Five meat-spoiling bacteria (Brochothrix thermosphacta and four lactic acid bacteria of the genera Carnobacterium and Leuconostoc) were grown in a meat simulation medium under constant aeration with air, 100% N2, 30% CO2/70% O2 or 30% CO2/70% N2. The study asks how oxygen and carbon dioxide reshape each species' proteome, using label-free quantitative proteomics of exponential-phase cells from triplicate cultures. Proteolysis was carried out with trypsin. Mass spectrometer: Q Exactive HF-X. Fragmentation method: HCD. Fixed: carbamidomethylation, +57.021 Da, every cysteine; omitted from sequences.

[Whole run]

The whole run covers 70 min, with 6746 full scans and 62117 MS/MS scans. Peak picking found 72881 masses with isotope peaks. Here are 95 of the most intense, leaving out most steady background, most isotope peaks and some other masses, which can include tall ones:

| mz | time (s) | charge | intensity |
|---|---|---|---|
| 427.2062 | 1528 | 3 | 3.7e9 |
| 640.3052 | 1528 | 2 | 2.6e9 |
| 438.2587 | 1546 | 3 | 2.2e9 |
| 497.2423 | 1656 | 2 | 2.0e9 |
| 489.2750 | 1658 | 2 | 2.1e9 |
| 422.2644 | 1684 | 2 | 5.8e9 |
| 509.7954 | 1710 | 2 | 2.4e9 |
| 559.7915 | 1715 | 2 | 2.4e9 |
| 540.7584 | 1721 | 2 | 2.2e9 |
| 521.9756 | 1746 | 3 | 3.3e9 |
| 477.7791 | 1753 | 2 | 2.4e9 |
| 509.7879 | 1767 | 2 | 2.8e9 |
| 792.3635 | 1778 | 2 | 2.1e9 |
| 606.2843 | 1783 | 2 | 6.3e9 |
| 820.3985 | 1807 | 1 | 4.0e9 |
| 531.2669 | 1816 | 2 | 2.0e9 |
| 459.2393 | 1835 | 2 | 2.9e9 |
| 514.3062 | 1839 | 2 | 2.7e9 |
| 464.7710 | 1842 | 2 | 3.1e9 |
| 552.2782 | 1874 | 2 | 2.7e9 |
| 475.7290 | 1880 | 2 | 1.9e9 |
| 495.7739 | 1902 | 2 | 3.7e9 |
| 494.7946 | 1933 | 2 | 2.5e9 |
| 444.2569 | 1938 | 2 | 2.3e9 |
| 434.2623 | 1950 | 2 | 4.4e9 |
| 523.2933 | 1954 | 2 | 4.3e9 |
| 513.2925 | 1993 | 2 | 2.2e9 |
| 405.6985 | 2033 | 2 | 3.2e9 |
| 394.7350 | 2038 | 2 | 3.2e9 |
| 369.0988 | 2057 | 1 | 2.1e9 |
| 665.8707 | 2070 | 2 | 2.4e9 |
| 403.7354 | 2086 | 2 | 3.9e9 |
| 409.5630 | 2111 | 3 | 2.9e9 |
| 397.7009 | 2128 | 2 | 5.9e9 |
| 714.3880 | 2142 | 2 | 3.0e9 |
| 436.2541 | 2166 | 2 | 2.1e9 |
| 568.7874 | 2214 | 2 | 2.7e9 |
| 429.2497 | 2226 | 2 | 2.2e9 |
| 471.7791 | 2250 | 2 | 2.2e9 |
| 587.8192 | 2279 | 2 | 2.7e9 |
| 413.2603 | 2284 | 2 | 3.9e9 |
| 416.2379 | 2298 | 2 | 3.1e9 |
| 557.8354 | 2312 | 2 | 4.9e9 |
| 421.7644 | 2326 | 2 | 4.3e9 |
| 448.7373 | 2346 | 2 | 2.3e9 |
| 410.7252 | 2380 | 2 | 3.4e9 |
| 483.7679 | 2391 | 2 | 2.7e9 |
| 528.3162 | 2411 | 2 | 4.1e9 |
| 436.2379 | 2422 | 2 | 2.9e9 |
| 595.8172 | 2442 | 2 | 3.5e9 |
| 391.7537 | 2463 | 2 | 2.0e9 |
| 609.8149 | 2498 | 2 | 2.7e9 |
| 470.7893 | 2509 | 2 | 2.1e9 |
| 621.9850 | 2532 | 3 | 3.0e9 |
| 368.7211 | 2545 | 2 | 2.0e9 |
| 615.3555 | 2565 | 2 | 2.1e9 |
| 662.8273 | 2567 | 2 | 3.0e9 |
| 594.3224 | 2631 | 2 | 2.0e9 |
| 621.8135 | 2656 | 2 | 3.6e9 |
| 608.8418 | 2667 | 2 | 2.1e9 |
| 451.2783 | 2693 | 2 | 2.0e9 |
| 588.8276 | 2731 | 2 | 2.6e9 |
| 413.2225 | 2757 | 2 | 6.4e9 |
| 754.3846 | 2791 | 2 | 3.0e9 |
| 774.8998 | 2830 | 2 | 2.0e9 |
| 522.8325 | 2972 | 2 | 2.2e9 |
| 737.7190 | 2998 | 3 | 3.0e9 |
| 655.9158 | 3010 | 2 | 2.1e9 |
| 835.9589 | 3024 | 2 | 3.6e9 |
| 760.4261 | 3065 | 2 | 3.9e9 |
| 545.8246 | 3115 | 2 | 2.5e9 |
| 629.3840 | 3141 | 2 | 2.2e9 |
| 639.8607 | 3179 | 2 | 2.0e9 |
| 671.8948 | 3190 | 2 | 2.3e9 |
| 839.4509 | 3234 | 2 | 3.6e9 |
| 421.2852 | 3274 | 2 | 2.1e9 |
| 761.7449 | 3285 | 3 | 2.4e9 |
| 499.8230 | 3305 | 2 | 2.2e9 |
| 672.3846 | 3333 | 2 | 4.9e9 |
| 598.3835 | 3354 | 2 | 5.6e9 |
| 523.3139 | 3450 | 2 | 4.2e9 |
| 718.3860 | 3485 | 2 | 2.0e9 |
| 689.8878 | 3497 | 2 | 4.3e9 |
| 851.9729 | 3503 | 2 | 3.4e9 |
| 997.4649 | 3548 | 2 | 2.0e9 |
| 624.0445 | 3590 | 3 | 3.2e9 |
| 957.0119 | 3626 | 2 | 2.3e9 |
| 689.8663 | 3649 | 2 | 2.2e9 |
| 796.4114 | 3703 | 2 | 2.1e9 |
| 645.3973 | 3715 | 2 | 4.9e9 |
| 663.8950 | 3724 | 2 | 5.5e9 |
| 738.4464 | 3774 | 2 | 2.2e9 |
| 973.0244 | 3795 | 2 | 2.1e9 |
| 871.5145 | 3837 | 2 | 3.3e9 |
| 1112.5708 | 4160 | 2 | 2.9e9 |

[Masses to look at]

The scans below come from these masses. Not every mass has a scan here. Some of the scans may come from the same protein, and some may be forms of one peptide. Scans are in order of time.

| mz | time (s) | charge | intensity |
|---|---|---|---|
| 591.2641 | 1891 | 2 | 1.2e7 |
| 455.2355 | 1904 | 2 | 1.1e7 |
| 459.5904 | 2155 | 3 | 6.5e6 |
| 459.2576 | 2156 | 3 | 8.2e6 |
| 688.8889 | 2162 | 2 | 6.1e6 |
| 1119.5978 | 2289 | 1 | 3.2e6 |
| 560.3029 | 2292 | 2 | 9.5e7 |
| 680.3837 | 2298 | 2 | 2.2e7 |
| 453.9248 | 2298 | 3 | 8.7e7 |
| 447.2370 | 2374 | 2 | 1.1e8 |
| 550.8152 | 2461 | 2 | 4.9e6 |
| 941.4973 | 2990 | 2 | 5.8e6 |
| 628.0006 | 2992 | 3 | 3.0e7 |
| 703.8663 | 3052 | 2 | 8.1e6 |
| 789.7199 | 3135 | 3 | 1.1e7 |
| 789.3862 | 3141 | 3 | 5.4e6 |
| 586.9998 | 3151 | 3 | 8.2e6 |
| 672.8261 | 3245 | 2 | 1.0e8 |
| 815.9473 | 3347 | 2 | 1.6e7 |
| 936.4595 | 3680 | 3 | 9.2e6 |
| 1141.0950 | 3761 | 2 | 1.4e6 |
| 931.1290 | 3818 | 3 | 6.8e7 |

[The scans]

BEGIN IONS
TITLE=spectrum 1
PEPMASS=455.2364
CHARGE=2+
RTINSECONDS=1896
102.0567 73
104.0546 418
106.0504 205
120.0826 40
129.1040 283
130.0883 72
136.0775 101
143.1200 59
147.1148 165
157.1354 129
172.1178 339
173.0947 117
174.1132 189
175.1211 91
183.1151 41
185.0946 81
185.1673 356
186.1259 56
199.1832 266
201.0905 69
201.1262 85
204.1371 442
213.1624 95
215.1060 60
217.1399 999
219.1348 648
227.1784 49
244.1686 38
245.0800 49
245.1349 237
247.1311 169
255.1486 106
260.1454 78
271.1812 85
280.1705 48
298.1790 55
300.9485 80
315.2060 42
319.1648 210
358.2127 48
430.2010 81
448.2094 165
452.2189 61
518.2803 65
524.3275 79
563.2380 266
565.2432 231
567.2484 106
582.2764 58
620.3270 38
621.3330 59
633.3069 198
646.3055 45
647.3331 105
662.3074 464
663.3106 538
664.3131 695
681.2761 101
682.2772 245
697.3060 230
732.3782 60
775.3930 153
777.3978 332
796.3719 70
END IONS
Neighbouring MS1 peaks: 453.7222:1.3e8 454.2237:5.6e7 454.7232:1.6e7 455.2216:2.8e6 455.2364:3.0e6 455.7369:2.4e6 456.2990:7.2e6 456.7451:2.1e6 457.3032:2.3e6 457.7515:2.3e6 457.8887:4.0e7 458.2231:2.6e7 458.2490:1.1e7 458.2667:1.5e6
Fragment annotation: 175.12 y1 +R | 582.28 y4 +M[+15.9949]YP | 697.31 y5 +D | 796.37 y6 +V | 213.16 b2 +LV | 255.15 y2-NH3 | 518.28 y4-CH4SO | 633.31 y5-CH4SO | 732.38 y6-CH4SO | 185.17 a2 | 104.05 immonium M | 136.08 immonium Y
Potential peptides:
- LVDM[+15.9949]YPR (0.99)

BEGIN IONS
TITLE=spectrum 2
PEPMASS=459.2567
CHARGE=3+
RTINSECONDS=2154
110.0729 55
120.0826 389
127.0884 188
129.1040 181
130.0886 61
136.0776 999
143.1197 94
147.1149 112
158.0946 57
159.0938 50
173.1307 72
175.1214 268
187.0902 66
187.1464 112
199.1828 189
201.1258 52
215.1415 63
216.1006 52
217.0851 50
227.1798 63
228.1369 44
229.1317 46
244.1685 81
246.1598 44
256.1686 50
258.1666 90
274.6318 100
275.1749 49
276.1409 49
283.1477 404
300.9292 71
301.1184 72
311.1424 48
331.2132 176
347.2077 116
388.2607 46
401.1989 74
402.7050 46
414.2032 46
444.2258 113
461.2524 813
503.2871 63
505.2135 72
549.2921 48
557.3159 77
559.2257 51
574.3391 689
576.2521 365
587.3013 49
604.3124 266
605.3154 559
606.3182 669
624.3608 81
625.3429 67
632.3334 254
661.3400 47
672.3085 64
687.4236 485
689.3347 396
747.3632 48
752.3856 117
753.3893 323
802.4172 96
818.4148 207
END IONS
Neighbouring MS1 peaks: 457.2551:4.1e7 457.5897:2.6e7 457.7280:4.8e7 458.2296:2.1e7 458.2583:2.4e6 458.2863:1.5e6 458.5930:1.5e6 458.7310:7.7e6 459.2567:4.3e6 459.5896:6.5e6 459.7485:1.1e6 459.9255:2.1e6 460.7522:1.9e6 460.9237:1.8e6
Fragment annotation: 175.12 y1 +R | 246.16 y2 +A | 347.21 y3 +T | 461.25 y4 +N | 574.34 y5 +I | 687.42 y6 +L | 276.14 b2 +M[+15.9949]K | 505.21 b4 +ND | 576.25 b5 +A | 689.33 b6 +I | 802.42 b7 +L | 158.09 y1-NH3 | 229.13 y2-NH3 | 444.23 y4-NH3 | 557.32 y5-NH3 | 559.23 b5-NH3 | 625.34 b6-CH4SO | 672.31 b6-NH3 | 661.34 a6 | 301.12 int(NDA) | 414.20 int(NDAI)
Potential peptides:
- M[+15.9949]KNDAILINTAR (0.98)
Another precursor seems to contribute: VWEDIQK [z=2] - 147.11 y1 | 275.17 y2 | 388.26 y3 | 503.29 y4 | 632.33 y5 | 818.41 y6

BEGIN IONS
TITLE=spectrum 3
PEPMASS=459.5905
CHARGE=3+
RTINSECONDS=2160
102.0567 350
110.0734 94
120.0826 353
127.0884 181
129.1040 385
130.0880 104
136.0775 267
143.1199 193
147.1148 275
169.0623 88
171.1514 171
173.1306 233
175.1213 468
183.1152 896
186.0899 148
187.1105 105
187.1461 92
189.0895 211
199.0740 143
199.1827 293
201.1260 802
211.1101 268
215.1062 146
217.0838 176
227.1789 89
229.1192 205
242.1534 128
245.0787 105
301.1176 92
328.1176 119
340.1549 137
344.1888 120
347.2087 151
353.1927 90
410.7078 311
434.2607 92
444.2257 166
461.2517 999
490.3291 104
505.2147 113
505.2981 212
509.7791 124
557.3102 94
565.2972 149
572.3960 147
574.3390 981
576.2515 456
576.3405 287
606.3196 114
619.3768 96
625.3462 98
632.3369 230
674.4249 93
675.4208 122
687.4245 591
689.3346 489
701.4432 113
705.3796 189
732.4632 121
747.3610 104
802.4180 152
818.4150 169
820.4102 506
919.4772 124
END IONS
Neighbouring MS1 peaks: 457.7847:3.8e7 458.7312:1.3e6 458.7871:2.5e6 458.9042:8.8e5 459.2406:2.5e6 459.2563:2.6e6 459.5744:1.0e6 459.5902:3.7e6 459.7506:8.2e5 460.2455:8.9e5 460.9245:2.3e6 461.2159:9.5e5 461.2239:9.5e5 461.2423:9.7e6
Fragment annotation: 175.12 y1 +R | 347.21 y3 +TA | 461.25 y4 +N | 574.34 y5 +I | 687.42 y6 +L | 505.21 b4 | 576.25 b5 +A | 689.33 b6 +I | 802.42 b7 +L | 444.23 y4-NH3 | 557.31 y5-NH3 | 301.12 int(NDA)
Potential peptides:
- M[+15.9949]KNDAILINTAR picked at isotope +1 (0.99)

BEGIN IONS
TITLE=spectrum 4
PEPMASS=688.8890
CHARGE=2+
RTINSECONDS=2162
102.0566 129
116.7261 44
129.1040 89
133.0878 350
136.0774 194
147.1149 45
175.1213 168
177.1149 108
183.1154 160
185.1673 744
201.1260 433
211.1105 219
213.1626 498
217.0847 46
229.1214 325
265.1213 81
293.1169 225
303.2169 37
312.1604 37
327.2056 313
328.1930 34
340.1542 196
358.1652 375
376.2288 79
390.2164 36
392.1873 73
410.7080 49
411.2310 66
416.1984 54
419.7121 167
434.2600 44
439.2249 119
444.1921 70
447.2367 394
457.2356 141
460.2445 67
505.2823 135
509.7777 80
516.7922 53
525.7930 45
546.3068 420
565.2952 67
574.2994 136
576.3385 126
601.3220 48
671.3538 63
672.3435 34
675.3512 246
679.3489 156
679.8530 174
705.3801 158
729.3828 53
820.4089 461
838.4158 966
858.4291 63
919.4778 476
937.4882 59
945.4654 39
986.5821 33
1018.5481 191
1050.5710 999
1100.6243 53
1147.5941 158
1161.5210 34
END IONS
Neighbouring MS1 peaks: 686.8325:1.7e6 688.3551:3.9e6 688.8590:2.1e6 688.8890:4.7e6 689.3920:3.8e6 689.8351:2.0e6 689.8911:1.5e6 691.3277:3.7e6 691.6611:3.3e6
Fragment annotation: no ion series assigned
Potential peptides: none found

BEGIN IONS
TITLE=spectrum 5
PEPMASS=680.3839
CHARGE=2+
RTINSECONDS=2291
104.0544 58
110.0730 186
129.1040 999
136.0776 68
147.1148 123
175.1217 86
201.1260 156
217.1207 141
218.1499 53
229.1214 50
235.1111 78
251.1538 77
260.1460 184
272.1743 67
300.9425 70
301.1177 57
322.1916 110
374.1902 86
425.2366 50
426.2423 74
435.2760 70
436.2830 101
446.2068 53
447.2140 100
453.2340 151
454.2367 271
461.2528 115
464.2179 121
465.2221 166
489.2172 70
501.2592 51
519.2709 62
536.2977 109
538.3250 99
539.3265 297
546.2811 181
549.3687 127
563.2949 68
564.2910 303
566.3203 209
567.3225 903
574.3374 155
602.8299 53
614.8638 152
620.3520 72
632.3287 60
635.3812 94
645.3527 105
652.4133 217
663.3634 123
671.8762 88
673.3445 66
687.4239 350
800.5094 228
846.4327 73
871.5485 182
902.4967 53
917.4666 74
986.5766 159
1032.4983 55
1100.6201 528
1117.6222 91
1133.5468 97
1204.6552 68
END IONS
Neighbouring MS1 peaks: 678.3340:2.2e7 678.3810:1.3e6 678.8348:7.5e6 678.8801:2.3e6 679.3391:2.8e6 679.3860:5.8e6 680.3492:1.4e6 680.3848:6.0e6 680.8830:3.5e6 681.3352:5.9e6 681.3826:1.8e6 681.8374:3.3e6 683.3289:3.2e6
Compared with scan 2, the neutral mass is about 16.00 Da lighter. The peaks in common include that scan's y1, y4, y5 and y6. Moved by the same mass: that scan's b2 to 260.15, b4 to 489.22, b6 to 673.34.
Fragment annotation: 175.12 y1 +R | 461.25 y4 +NTA | 574.34 y5 +I | 687.42 y6 +L | 800.51 y7 +I | 871.55 y8 +A | 986.58 y9 +D | 1100.62 y10 +N | 614.86 y11(2+) +K | 260.15 b2 +MK | 374.19 b3 +N | 489.22 b4 +D | 673.34 b6 +AI | 671.88 parent-NH3(2+) | 301.12 int(NDA) | 104.05 immonium M
Potential peptides:
- MKNDAILINTAR (0.99)
Another precursor seems to contribute: EVTDADVEENIK [z=2] - 147.11 y1 | 229.12 b2 | 632.33 y5 | 846.43 y7 | 917.47 y8 | 1032.50 y9 | 1133.55 y10

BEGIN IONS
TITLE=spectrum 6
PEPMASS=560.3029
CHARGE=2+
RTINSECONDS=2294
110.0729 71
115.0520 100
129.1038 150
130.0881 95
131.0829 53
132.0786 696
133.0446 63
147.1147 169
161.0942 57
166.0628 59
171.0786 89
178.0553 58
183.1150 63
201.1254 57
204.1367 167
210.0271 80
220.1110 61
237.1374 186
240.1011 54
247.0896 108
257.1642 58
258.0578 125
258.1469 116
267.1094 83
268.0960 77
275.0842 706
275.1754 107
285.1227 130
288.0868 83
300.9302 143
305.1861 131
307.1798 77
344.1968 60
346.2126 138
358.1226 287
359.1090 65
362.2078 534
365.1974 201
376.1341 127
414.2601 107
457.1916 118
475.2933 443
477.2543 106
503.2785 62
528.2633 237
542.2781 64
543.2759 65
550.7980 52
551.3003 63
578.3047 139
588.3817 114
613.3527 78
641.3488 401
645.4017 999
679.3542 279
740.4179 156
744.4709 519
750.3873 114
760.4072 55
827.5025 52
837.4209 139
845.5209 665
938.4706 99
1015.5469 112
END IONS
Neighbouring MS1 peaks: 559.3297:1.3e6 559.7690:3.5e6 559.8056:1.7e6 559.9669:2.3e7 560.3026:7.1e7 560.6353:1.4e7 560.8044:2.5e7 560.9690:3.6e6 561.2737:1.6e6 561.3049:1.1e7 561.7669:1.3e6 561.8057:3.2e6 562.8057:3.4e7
Fragment annotation: 147.11 y1 +K | 204.14 y2 +G | 305.19 y3 +T | 362.21 y4 +G | 475.29 y5 +I | 588.38 y6 +I | 645.40 y7 +G | 744.47 y8 +V | 845.52 y9 +T | 503.28 y10(2+) +C | 275.08 b2 +NC | 376.13 b3 +T | 129.10 y1-H2O | 130.09 y1-NH3 | 344.20 y4-H2O | 827.50 y9-H2O | 414.26 y9-H2O(2+) | 258.06 b2-NH3 | 358.12 b3-H2O | 359.11 b3-NH3 | 457.19 b4-H2O | 247.09 a2 | 551.30 parent-H2O(2+) | 183.12 int(TV-H2O) | 201.13 int(TV) | 258.15 int(TVG) | 133.04 immonium C(cam)
Potential peptides:
- NCTVGIIGTGK (0.99)

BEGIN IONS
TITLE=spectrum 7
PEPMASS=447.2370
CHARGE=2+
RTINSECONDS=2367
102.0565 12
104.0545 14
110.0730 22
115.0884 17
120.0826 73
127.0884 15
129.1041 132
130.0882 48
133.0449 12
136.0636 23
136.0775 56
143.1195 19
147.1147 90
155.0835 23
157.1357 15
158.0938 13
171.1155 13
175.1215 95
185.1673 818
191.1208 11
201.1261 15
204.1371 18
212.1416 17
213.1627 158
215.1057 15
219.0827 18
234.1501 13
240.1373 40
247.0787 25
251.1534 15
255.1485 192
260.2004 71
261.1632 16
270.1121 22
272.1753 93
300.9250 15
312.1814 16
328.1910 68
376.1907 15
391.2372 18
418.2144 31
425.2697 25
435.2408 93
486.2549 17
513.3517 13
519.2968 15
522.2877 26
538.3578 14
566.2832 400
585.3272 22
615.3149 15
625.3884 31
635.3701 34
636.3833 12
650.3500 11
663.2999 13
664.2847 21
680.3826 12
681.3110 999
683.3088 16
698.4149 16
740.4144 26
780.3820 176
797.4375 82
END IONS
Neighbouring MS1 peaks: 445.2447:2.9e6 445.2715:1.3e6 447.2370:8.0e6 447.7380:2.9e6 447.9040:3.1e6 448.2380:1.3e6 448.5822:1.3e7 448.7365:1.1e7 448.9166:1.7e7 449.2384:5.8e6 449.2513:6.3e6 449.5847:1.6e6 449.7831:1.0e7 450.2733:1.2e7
Against scan 1, this peptide measures about 16.00 Da lighter. The peaks in common include scan 1's b2 and y1. Moved by the same mass: scan 1's y4 to 566.28, y5 to 681.31, y6 to 780.38.
Fragment annotation: 175.12 y1 +R | 272.18 y2 +P | 435.24 y3 +Y | 566.28 y4 +M | 681.31 y5 +D | 780.38 y6 +V | 213.16 b2 +LV | 328.19 b3 +D | 158.09 y1-NH3 | 255.15 y2-NH3 | 418.21 y3-NH3 | 663.30 y5-H2O | 664.28 y5-NH3 | 185.17 a2 | 215.11 int(VD) | 219.08 int(DM-CO) | 247.08 int(DM) | 104.05 immonium M | 136.08 immonium Y
Potential peptides:
- LVDMYPR (0.99)

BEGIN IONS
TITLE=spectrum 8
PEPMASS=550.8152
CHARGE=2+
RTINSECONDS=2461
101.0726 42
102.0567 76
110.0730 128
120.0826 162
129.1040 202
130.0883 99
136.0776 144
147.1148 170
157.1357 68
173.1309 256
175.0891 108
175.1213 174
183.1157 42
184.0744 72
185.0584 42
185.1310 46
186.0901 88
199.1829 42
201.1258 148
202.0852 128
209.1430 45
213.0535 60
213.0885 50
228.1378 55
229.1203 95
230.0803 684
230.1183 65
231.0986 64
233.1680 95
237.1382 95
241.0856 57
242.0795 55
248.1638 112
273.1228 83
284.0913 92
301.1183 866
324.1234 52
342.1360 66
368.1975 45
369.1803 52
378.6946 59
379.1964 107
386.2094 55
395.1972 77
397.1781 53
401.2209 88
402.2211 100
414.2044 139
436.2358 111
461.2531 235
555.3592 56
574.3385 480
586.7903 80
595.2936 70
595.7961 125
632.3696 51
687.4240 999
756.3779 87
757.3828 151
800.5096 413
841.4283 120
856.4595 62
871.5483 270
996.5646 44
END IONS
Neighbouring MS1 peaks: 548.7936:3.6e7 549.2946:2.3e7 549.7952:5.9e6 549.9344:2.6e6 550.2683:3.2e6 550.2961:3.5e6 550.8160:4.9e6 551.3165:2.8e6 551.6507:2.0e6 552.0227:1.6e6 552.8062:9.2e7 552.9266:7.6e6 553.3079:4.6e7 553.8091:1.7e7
Relative to scan 5, this peptide measures about 259.14 Da lighter. Shared peaks include that scan's y1, y4, y5, y6, y7 and y8. Moved by the same mass: scan 5's b4 to 230.08 (b2 here), b6 to 414.20 (b4 here).
Fragment annotation: 175.12 y1 +R | 461.25 y4 +NTA | 574.34 y5 +I | 687.42 y6 +L | 800.51 y7 +I | 871.55 y8 +A | 230.08 b2 +ND | 301.12 b3 +A | 414.20 b4 +I | 213.05 b2-NH3 | 284.09 b3-NH3 | 397.18 b4-NH3 | 202.09 a2 | 273.12 a3 | 386.21 a4 | 157.14 int(AI-CO) | 185.13 int(AI) | 228.14 int(IN)
Potential peptides:
- NDAILINTAR (0.99)

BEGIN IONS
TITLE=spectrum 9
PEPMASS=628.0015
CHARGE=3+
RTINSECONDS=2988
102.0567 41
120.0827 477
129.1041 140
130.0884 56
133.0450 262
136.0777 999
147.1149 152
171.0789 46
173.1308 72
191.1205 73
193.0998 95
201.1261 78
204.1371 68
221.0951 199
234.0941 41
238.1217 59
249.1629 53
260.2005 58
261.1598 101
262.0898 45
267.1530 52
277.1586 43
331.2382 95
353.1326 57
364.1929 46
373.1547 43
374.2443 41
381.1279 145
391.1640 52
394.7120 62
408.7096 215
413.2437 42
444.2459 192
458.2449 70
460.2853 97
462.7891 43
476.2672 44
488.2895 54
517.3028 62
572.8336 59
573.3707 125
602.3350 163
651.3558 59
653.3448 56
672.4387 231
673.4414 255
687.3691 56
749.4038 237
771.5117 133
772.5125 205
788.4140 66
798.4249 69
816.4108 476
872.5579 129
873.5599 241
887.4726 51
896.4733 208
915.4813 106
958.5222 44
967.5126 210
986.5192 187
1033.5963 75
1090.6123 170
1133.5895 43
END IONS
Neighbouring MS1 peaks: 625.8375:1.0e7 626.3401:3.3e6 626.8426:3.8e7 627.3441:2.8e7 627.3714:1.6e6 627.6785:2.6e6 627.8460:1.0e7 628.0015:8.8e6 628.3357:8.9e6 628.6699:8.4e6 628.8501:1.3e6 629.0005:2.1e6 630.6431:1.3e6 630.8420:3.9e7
Fragment annotation: 147.11 y1 +K | 261.16 y2 +N | 374.24 y3 +L | 488.29 y4 +N | 602.34 y5 +N | 749.40 y6 +F | 896.47 y7 +F | 967.51 y8 +A | 221.10 b2 +YG | 476.27 b4 +VR | 687.37 b6 +PN | 816.41 b7 +E | 408.71 b7(2+) | 915.48 b8 +V | 458.24 b8(2+) | 986.52 b9 +A | 1133.59 b10 +F | 129.10 y1-H2O | 130.09 y1-NH3 | 193.10 a2 | 788.41 a7 | 958.52 a9 | 102.06 immonium E | 120.08 immonium F | 136.08 immonium Y
Potential peptides:
- YGVRPNEVAFFNNLNK (0.99)

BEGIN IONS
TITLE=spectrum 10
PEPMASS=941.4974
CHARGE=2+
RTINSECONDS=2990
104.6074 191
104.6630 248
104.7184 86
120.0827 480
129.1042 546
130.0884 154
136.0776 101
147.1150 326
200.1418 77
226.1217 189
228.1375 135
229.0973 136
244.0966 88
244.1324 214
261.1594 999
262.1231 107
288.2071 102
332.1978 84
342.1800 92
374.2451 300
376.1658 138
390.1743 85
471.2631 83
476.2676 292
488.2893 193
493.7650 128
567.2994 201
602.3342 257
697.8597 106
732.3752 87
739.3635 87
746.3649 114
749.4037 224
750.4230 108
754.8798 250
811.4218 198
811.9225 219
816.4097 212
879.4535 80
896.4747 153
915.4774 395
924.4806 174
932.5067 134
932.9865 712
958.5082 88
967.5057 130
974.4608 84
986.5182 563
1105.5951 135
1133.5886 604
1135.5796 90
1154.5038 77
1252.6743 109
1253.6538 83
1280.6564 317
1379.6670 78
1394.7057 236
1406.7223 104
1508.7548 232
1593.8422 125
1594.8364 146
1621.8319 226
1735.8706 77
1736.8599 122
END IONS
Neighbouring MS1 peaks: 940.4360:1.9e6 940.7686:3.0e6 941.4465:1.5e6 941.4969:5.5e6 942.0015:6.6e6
Same neutral mass as scan 9, at another charge and at about the same time. Shared peaks include that scan's y1, y2, y3, y4, y5, y6, y7 and y8.
Fragment annotation: 147.12 y1 +K | 261.16 y2 +N | 374.25 y3 +L | 488.29 y4 +N | 602.33 y5 +N | 749.40 y6 +F | 896.47 y7 +F | 967.51 y8 +A | 1406.72 y12 | 476.27 b4 | 816.41 b7 +PNE | 915.48 b8 +V | 986.52 b9 +A | 493.77 b9(2+) | 1133.59 b10 +F | 567.30 b10(2+) | 1280.66 b11 +F | 1394.71 b12 +N | 697.86 b12(2+) | 1508.75 b13 +N | 754.88 b13(2+) | 1621.83 b14 +L | 811.42 b14(2+) | 1735.87 b15 +N | 129.10 y1-H2O | 130.09 y1-NH3 | 244.13 y2-NH3 | 471.26 y4-NH3 | 732.38 y6-NH3 | 879.45 y7-NH3 | 746.36 b13-NH3(2+) | 1105.60 a10 | 1593.84 a14 | 932.99 parent-NH3(2+) | 200.14 int(NL-CO) | 228.14 int(NL) | 229.10 int(NN) | 244.10 int(NE) | 262.12 int(FN) | 342.18 int(NNL) | 376.17 int(FNN) | 120.08 immonium F | 136.08 immonium Y | 811.92 b14(2+) M+1 | 1594.84 a14 M+1 | 1736.86 b15 M+1
Potential peptides:
- YGVRPNEVAFFNNLNK (0.99)

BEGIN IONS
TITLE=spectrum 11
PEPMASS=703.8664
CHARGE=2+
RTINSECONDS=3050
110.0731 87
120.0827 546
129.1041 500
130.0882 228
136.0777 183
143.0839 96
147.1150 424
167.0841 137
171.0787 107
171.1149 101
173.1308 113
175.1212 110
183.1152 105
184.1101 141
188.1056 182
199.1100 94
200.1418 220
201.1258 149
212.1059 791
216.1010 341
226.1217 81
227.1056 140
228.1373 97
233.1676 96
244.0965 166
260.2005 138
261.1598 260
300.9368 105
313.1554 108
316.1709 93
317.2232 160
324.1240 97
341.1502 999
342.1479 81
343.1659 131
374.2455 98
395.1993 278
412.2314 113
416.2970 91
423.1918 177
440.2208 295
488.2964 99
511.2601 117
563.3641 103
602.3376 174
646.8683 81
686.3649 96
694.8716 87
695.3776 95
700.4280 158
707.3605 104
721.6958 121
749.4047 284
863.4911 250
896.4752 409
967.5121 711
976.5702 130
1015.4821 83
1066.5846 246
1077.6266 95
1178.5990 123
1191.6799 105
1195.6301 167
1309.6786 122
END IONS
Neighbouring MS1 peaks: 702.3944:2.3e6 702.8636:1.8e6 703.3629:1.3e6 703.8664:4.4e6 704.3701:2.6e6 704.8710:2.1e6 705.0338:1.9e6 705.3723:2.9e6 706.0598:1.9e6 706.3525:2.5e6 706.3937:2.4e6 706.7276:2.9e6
Against scan 10, this peptide measures about 475.26 Da lighter. Recurring here: scan 10's y1, y2, y3, y5, y6, y7 and y8. Shifted by that mass: that scan's b7 to 341.15 (b3 here), b8 to 440.22 (b4 here), b9 to 511.26 (b5 here).
Fragment annotation: 147.12 y1 +K | 261.16 y2 +N | 374.25 y3 +L | 602.34 y5 +NN | 749.40 y6 +F | 896.48 y7 +F | 967.51 y8 +A | 1066.58 y9 +V | 1195.63 y10 +E | 1309.68 y11 +N | 212.11 b2 +PN | 341.15 b3 +E | 440.22 b4 +V | 511.26 b5 +A | 129.10 y1-H2O | 130.09 y1-NH3 | 1178.60 y10-NH3 | 324.12 b3-NH3 | 423.19 b4-NH3 | 1015.48 b9-H2O | 184.11 a2 | 313.16 a3 | 171.11 int(VA) | 200.14 int(NL-CO) | 216.10 int(NE-CO) | 228.14 int(NL) | 244.10 int(NE) | 343.17 int(NEV) | 120.08 immonium F
Potential peptides:
- PNEVAFFNNLNK (0.99)

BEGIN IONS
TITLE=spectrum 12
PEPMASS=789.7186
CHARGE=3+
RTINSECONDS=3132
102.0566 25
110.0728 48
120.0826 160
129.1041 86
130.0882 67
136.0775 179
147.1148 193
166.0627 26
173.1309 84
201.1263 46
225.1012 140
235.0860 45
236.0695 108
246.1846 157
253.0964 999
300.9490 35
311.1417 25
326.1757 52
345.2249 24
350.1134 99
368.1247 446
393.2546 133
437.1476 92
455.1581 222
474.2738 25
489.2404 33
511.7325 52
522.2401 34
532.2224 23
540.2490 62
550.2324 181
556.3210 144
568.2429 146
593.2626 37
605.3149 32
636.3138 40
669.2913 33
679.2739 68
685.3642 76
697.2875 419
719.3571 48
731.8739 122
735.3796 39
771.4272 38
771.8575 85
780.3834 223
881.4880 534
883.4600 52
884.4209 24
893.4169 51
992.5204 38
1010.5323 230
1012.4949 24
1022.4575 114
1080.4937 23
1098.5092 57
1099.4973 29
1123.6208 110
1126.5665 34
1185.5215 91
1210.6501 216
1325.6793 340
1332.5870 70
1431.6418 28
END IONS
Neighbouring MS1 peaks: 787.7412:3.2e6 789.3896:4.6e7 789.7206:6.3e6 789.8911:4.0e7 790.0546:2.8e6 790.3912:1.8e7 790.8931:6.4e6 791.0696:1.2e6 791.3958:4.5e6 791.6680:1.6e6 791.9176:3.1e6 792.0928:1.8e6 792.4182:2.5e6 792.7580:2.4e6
Fragment annotation: 345.22 y3 +VAR | 474.27 y4 +E | 605.31 y5 +M | 719.36 y6 +N | 1098.51 y9 +SEY | 201.13 b2 +TV | 1126.57 b10 | 1080.49 y9-H2O | 173.13 a2 | 102.06 immonium E | 110.07 immonium H | 120.08 immonium F | 136.08 immonium Y
Potential peptides:
- TVGFNHIDLEAASEYNMEVAR picked at isotope +1 (0.85)

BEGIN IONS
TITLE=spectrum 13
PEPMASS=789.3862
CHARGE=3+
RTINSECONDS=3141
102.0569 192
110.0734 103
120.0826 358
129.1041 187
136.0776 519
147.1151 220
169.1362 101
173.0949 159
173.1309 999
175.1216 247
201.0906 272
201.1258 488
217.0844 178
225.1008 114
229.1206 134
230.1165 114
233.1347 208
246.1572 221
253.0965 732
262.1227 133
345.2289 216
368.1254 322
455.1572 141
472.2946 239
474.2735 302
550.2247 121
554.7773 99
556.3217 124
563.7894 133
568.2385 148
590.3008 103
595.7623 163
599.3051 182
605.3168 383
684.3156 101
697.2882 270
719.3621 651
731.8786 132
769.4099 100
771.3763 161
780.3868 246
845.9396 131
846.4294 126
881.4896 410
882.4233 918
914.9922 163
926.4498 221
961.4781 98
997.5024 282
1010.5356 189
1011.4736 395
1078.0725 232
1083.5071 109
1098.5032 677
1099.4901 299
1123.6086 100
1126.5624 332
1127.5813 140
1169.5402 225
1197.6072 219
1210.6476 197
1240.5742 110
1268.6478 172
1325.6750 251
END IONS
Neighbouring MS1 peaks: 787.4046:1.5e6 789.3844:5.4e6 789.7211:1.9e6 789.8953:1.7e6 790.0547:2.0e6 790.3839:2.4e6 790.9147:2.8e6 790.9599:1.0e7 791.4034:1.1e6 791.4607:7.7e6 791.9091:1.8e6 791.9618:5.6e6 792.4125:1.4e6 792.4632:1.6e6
Fragment annotation: 175.12 y1 +R | 246.16 y2 +A | 345.23 y3 +V | 474.27 y4 +E | 605.32 y5 +M | 719.36 y6 +N | 882.42 y7 +Y | 1011.47 y8 +E | 1098.50 y9 +S | 1169.54 y10 +A | 1240.57 y11 +A | 1083.51 y19(2+) | 201.13 b2 +TV | 769.41 b7 | 1126.56 b10 +DLE | 563.79 b10(2+) | 1197.61 b11 +A | 599.31 b11(2+) | 1268.65 b12 +A | 554.78 b10-H2O(2+) | 590.30 b11-H2O(2+) | 173.13 a2 | 173.09 int(EA-CO) | 201.09 int(EA) | 217.08 int(SE) | 229.12 int(ID) | 230.12 int(AAS) | 262.12 int(FN) | 102.06 immonium E | 110.07 immonium H | 120.08 immonium F | 136.08 immonium Y
Potential peptides:
- TVGFNHIDLEAASEYNMEVAR (0.99)
Another precursor seems to contribute: DHDSLEPVEYFVK [z=2] - 147.12 y1 | 253.10 b2 | 368.13 b3 | 455.16 b4 | 556.32 y4 | 697.29 b6 | 881.49 y7 | 1010.54 y8 | 1210.65 y10 | 1325.68 y11

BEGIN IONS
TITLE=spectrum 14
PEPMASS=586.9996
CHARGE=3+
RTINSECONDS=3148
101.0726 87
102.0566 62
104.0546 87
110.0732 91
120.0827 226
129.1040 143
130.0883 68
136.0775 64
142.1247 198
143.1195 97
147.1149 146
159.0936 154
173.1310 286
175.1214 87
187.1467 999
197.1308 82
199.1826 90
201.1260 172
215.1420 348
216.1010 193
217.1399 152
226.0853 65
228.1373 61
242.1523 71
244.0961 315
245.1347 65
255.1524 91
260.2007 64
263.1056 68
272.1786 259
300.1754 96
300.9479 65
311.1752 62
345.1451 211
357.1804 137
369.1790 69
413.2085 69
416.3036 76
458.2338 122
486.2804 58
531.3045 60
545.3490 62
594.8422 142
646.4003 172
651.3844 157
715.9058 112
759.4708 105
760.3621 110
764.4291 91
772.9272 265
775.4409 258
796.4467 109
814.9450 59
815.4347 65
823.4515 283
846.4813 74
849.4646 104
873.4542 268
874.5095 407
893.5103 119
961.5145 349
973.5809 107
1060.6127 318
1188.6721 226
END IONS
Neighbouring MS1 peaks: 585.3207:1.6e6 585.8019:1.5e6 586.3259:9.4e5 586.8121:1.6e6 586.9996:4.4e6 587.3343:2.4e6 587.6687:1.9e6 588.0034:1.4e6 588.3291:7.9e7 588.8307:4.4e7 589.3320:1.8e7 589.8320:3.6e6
Fragment annotation: 147.11 y1 +K | 416.30 y3 +LR | 545.35 y4 +E | 646.40 y5 +T | 775.44 y6 +E | 874.51 y7 +V | 973.58 y8 +V | 1060.61 y9 +S | 1188.67 y10 +Q | 594.84 y10(2+) | 651.38 y11(2+) +I | 715.91 y12(2+) +E | 772.93 y13(2+) +N | 823.45 y14(2+) +T | 215.14 b2 +IT | 458.23 b4 +NE | 129.10 y1-H2O | 130.09 y1-NH3 | 814.95 y14-NH3(2+) | 197.13 b2-H2O | 311.18 b3-H2O | 187.15 a2 | 216.10 int(TN) | 226.09 int(NE-H2O) | 242.15 int(IQ) | 244.10 int(NE) | 345.15 int(TNE) | 357.18 int(NEI) | 101.07 immonium Q | 102.06 immonium E
Potential peptides:
- ITNEIQSVVETELRK (0.99)

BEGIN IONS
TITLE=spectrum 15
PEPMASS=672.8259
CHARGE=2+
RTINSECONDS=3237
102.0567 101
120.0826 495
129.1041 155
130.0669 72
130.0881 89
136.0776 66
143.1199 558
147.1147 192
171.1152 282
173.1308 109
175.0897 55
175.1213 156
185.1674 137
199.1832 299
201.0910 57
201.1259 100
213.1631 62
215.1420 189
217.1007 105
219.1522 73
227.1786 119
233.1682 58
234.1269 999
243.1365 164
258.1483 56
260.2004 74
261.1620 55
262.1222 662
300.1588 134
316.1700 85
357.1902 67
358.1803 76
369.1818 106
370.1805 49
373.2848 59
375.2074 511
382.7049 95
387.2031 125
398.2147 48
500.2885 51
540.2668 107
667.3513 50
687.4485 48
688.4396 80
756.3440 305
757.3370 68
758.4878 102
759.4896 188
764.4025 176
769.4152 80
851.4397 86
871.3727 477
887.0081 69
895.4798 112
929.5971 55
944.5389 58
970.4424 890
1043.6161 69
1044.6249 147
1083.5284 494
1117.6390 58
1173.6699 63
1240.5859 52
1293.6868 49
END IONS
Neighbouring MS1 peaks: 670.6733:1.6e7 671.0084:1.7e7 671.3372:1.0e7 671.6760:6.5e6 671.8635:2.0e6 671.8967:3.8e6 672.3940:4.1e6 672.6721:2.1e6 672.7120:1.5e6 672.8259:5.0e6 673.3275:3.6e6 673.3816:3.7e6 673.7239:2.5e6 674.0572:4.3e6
Fragment annotation: 175.12 y1 +R | 540.27 y4 +MFS | 756.34 y6 +SE | 871.37 y7 +D | 970.44 y8 +V | 1083.53 y9 +I | 262.12 b2 +NF | 375.21 b3 +I | 358.18 b3-NH3 | 234.13 a2 | 185.17 int(IV-CO) | 213.16 int(IV) | 233.17 int(FI-CO) | 261.16 int(FI) | 102.06 immonium E | 120.08 immonium F
Potential peptides:
- NFIVDSEMFSR (0.99)
Another precursor seems to contribute: GIENGIANSILIK [z=2] - 147.11 y1 | 171.12 b2 | 260.20 y2 | 300.16 b3 | 373.28 y3 | 687.45 y6 | 758.49 y7

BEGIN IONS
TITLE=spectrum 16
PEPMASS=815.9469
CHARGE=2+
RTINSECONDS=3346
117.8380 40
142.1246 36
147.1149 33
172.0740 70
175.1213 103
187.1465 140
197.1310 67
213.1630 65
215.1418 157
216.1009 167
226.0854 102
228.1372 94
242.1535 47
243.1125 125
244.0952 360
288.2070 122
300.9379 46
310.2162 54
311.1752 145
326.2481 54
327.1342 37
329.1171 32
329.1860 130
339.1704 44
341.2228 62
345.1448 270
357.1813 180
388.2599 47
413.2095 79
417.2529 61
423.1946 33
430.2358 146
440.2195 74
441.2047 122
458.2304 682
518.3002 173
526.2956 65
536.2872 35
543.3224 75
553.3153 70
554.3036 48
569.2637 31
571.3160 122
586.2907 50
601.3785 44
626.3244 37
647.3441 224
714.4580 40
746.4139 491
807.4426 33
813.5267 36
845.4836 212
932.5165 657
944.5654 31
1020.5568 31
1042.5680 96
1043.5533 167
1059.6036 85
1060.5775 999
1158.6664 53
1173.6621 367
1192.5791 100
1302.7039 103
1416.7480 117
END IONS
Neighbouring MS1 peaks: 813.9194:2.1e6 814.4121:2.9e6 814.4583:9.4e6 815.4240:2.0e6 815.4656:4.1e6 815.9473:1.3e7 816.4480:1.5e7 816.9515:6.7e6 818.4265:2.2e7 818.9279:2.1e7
Relative to scan 14, this peptide measures about 128.10 Da lighter. The peaks in common include that scan's b2 and b4. Shifted by that mass: scan 14's y3 to 288.21 (y2 here), y4 to 417.25 (y3 here), y5 to 518.30 (y4 here), y6 to 647.34 (y5 here), y7 to 746.41 (y6 here).
Fragment annotation: 175.12 y1 +R | 288.21 y2 +L | 417.25 y3 +E | 518.30 y4 +T | 647.34 y5 +E | 746.41 y6 +V | 845.48 y7 +V | 932.52 y8 +S | 1060.58 y9 +Q | 1173.66 y10 +I | 1302.70 y11 +E | 1416.75 y12 +N | 215.14 b2 +IT | 329.19 b3 +N | 458.23 b4 +E | 571.32 b5 +I | 1042.57 y9-H2O | 1043.55 y9-NH3 | 197.13 b2-H2O | 311.18 b3-H2O | 440.22 b4-H2O | 441.20 b4-NH3 | 187.15 a2 | 430.24 a4 | 543.32 a5 | 216.10 int(TN) | 226.09 int(NE-H2O) | 242.15 int(IQ) | 244.10 int(NE) | 327.13 int(TNE-H2O) | 339.17 int(NEI-H2O) | 345.14 int(TNE) | 357.18 int(NEI)
Potential peptides:
- ITNEIQSVVETELR (0.99)

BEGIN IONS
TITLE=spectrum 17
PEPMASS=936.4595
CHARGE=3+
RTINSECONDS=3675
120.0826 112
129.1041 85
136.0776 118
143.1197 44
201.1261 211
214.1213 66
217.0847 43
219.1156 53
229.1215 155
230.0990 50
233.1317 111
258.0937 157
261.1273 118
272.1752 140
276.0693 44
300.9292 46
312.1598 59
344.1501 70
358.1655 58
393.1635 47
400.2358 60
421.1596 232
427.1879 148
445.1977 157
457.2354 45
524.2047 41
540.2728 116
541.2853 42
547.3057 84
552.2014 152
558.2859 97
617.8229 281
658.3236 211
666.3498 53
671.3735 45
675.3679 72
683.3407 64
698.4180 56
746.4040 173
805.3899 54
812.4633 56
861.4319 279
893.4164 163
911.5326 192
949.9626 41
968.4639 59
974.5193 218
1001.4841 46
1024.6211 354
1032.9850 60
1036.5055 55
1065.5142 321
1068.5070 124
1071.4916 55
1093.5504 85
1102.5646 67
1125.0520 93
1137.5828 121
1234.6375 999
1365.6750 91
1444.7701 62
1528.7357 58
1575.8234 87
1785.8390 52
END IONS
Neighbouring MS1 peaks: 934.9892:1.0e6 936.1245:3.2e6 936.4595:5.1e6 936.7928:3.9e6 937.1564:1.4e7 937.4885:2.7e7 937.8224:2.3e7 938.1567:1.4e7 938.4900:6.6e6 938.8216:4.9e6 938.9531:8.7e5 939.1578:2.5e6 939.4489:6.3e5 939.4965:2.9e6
Fragment annotation: 658.32 y6 | 805.39 y7 +F | 968.46 y8 +Y | 1065.51 y9 +P | 1032.99 y18(2+) | 1068.51 y19(2+) +A | 1125.05 y20(2+) +L | 229.12 b2 +DL | 344.15 b3 +D | 445.20 b4 +T | 558.29 b5 +L | 671.37 b6 +L | 1001.48 b18(2+) | 129.10 y1-H2O | 1036.51 y19-CH4SO(2+) | 427.19 b4-H2O | 540.27 b5-H2O | 201.13 a2 | 120.08 immonium F | 136.08 immonium Y
Potential peptides:
- DLDTLLAESDVVSM[+15.9949]HVPYFPGQNDK picked at isotope +1 (0.85)

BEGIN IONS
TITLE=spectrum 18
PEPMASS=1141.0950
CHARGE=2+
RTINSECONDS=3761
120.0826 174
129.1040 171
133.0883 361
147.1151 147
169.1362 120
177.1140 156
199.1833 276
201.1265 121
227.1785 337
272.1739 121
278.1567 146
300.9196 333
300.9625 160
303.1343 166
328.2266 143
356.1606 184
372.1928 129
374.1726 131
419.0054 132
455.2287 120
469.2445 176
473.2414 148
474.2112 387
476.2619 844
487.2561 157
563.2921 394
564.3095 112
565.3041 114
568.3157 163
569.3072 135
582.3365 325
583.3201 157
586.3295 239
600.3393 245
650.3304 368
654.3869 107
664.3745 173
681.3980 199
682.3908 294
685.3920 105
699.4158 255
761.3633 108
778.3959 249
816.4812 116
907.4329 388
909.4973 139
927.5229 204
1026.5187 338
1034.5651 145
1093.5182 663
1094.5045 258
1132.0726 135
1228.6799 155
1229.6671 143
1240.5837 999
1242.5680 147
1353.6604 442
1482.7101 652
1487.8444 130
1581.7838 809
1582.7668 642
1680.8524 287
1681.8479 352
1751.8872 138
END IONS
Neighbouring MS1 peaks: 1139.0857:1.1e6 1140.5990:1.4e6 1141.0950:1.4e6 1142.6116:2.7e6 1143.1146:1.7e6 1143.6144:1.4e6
Fragment annotation: 147.12 y1 +K | 278.16 y2 +M | 476.26 y4 +PT | 563.29 y5 +S | 650.33 y6 +S | 778.40 y7 +Q | 907.43 y8 +E | 1093.52 y9 +W | 1240.58 y10 +F | 1353.66 y11 +I | 1482.71 y12 +E | 1581.78 y13 +V | 1680.85 y14 +V | 1751.89 y15 +A | 227.18 b2 +LL | 328.23 b3 +T | 600.34 b6 +NSA | 699.42 b7 +V | 927.52 b9 +VE | 129.10 y1-H2O | 761.36 y7-NH3 | 582.34 b6-H2O | 583.32 b6-NH3 | 681.40 b7-H2O | 682.39 b7-NH3 | 199.18 a2 | 1132.07 parent-NH3(2+) | 303.13 int(TNS) | 372.19 int(NSAV) | 374.17 int(TNSA) | 120.08 immonium F | 1681.85 y14 M+1
Potential peptides:
- LLTNSAVVEIFWEQSSPTMK picked at isotope +1 (0.99)

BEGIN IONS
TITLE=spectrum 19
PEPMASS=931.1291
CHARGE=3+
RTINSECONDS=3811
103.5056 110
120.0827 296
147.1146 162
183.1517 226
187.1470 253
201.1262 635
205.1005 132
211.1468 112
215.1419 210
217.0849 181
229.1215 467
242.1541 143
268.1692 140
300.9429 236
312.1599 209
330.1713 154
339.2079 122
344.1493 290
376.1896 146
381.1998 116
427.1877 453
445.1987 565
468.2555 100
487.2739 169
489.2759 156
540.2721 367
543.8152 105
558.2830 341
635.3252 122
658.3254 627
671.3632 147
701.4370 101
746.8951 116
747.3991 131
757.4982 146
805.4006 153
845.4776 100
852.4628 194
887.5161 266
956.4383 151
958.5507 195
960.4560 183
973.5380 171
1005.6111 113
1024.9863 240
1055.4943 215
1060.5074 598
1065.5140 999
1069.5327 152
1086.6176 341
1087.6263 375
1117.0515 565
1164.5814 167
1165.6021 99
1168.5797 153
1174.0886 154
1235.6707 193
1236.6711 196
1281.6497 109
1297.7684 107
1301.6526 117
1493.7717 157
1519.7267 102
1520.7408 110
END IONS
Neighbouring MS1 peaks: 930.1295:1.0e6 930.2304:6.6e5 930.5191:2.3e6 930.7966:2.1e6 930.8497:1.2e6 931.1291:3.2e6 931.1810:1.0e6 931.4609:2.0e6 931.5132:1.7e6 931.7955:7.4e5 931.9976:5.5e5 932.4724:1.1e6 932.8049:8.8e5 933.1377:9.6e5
Fragment annotation: 147.11 y1 +K | 376.19 y3 +ND | 658.33 y6 +PGQ | 805.40 y7 +F | 1065.51 y9 +PY | 1164.58 y10 +V | 1301.65 y11 +H | 1519.73 y13 +SM | 960.46 y17(2+) | 1024.99 y18(2+) +E | 1060.51 y19(2+) +A | 1117.05 y20(2+) +L | 229.12 b2 +DL | 344.15 b3 +D | 445.20 b4 +T | 558.28 b5 +L | 671.36 b6 +L | 427.19 b4-H2O | 540.27 b5-H2O | 1055.49 b10-H2O | 201.13 a2 | 187.15 int(TL-CO) | 215.14 int(TL) | 217.08 int(DT) | 312.16 int(LDT-H2O) | 330.17 int(LDT) | 120.08 immonium F | 1520.74 y13 M+1
Potential peptides:
- DLDTLLAESDVVSMHVPYFPGQNDK picked at isotope +1 (0.99)

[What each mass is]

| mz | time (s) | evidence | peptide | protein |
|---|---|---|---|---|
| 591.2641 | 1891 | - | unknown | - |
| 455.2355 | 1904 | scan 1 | LVDM[+15.9949]YPR | Lactate dehydrogenase (A0A2R8A378) |
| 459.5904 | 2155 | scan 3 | M[+15.9949]KNDAILINTAR picked at isotope +1 | Lactate dehydrogenase (A0A2R8A378) |
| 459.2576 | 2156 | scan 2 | M[+15.9949]KNDAILINTAR | Lactate dehydrogenase (A0A2R8A378) |
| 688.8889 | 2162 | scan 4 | unknown | - |
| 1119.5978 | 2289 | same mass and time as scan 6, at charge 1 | NCTVGIIGTGK | Lactate dehydrogenase (A0A2R8A378) |
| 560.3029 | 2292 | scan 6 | NCTVGIIGTGK | Lactate dehydrogenase (A0A2R8A378) |
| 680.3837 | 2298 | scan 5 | MKNDAILINTAR | Lactate dehydrogenase (A0A2R8A378) |
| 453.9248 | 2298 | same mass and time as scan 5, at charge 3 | MKNDAILINTAR | Lactate dehydrogenase (A0A2R8A378) |
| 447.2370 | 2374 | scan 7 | LVDMYPR | Lactate dehydrogenase (A0A2R8A378) |
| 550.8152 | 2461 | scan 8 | NDAILINTAR | Lactate dehydrogenase (A0A2R8A378) |
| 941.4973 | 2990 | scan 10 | YGVRPNEVAFFNNLNK | Lactate dehydrogenase (A0A2R8A378) |
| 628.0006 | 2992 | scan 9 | YGVRPNEVAFFNNLNK | Lactate dehydrogenase (A0A2R8A378) |
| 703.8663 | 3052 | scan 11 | PNEVAFFNNLNK | Lactate dehydrogenase (A0A2R8A378) |
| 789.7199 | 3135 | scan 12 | TVGFNHIDLEAASEYNMEVAR picked at isotope +1 | Lactate dehydrogenase (A0A2R8A378) |
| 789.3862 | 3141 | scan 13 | TVGFNHIDLEAASEYNMEVAR | Lactate dehydrogenase (A0A2R8A378) |
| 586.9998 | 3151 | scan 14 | ITNEIQSVVETELRK | DUF2187 domain-containing protein (A0AAW8RB07) |
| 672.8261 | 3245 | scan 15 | NFIVDSEMFSR | Lactate dehydrogenase (A0A2R8A378) |
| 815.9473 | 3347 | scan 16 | ITNEIQSVVETELR | DUF2187 domain-containing protein (A0AAW8RB07) |
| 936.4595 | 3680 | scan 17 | DLDTLLAESDVVSM[+15.9949]HVPYFPGQNDK picked at isotope +1 | Lactate dehydrogenase (A0A2R8A378) |
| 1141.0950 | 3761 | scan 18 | LLTNSAVVEIFWEQSSPTMK picked at isotope +1 | DUF2187 domain-containing protein (A0AAW8RB07) |
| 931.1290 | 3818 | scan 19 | DLDTLLAESDVVSMHVPYFPGQNDK picked at isotope +1 | Lactate dehydrogenase (A0A2R8A378) |

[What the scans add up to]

- Scans 1, 2, 3, 5, 6, 7, 8, 9, 10, 11, 12, 13, 15, 17 and 19: 9 peptides of Lactate dehydrogenase (CKN69_07240, A0A2R8A378). These scans cover residues 8-23, 77-97, 132-142, 146-156, 191-215, 225-236 and 287-293 of its 338 residues.
- Scans 14, 16 and 18: 3 peptides of DUF2187 domain-containing protein (MX635_10665, A0AAW8RB07). These scans cover residues 5-19 and 72-91 of its 115 residues.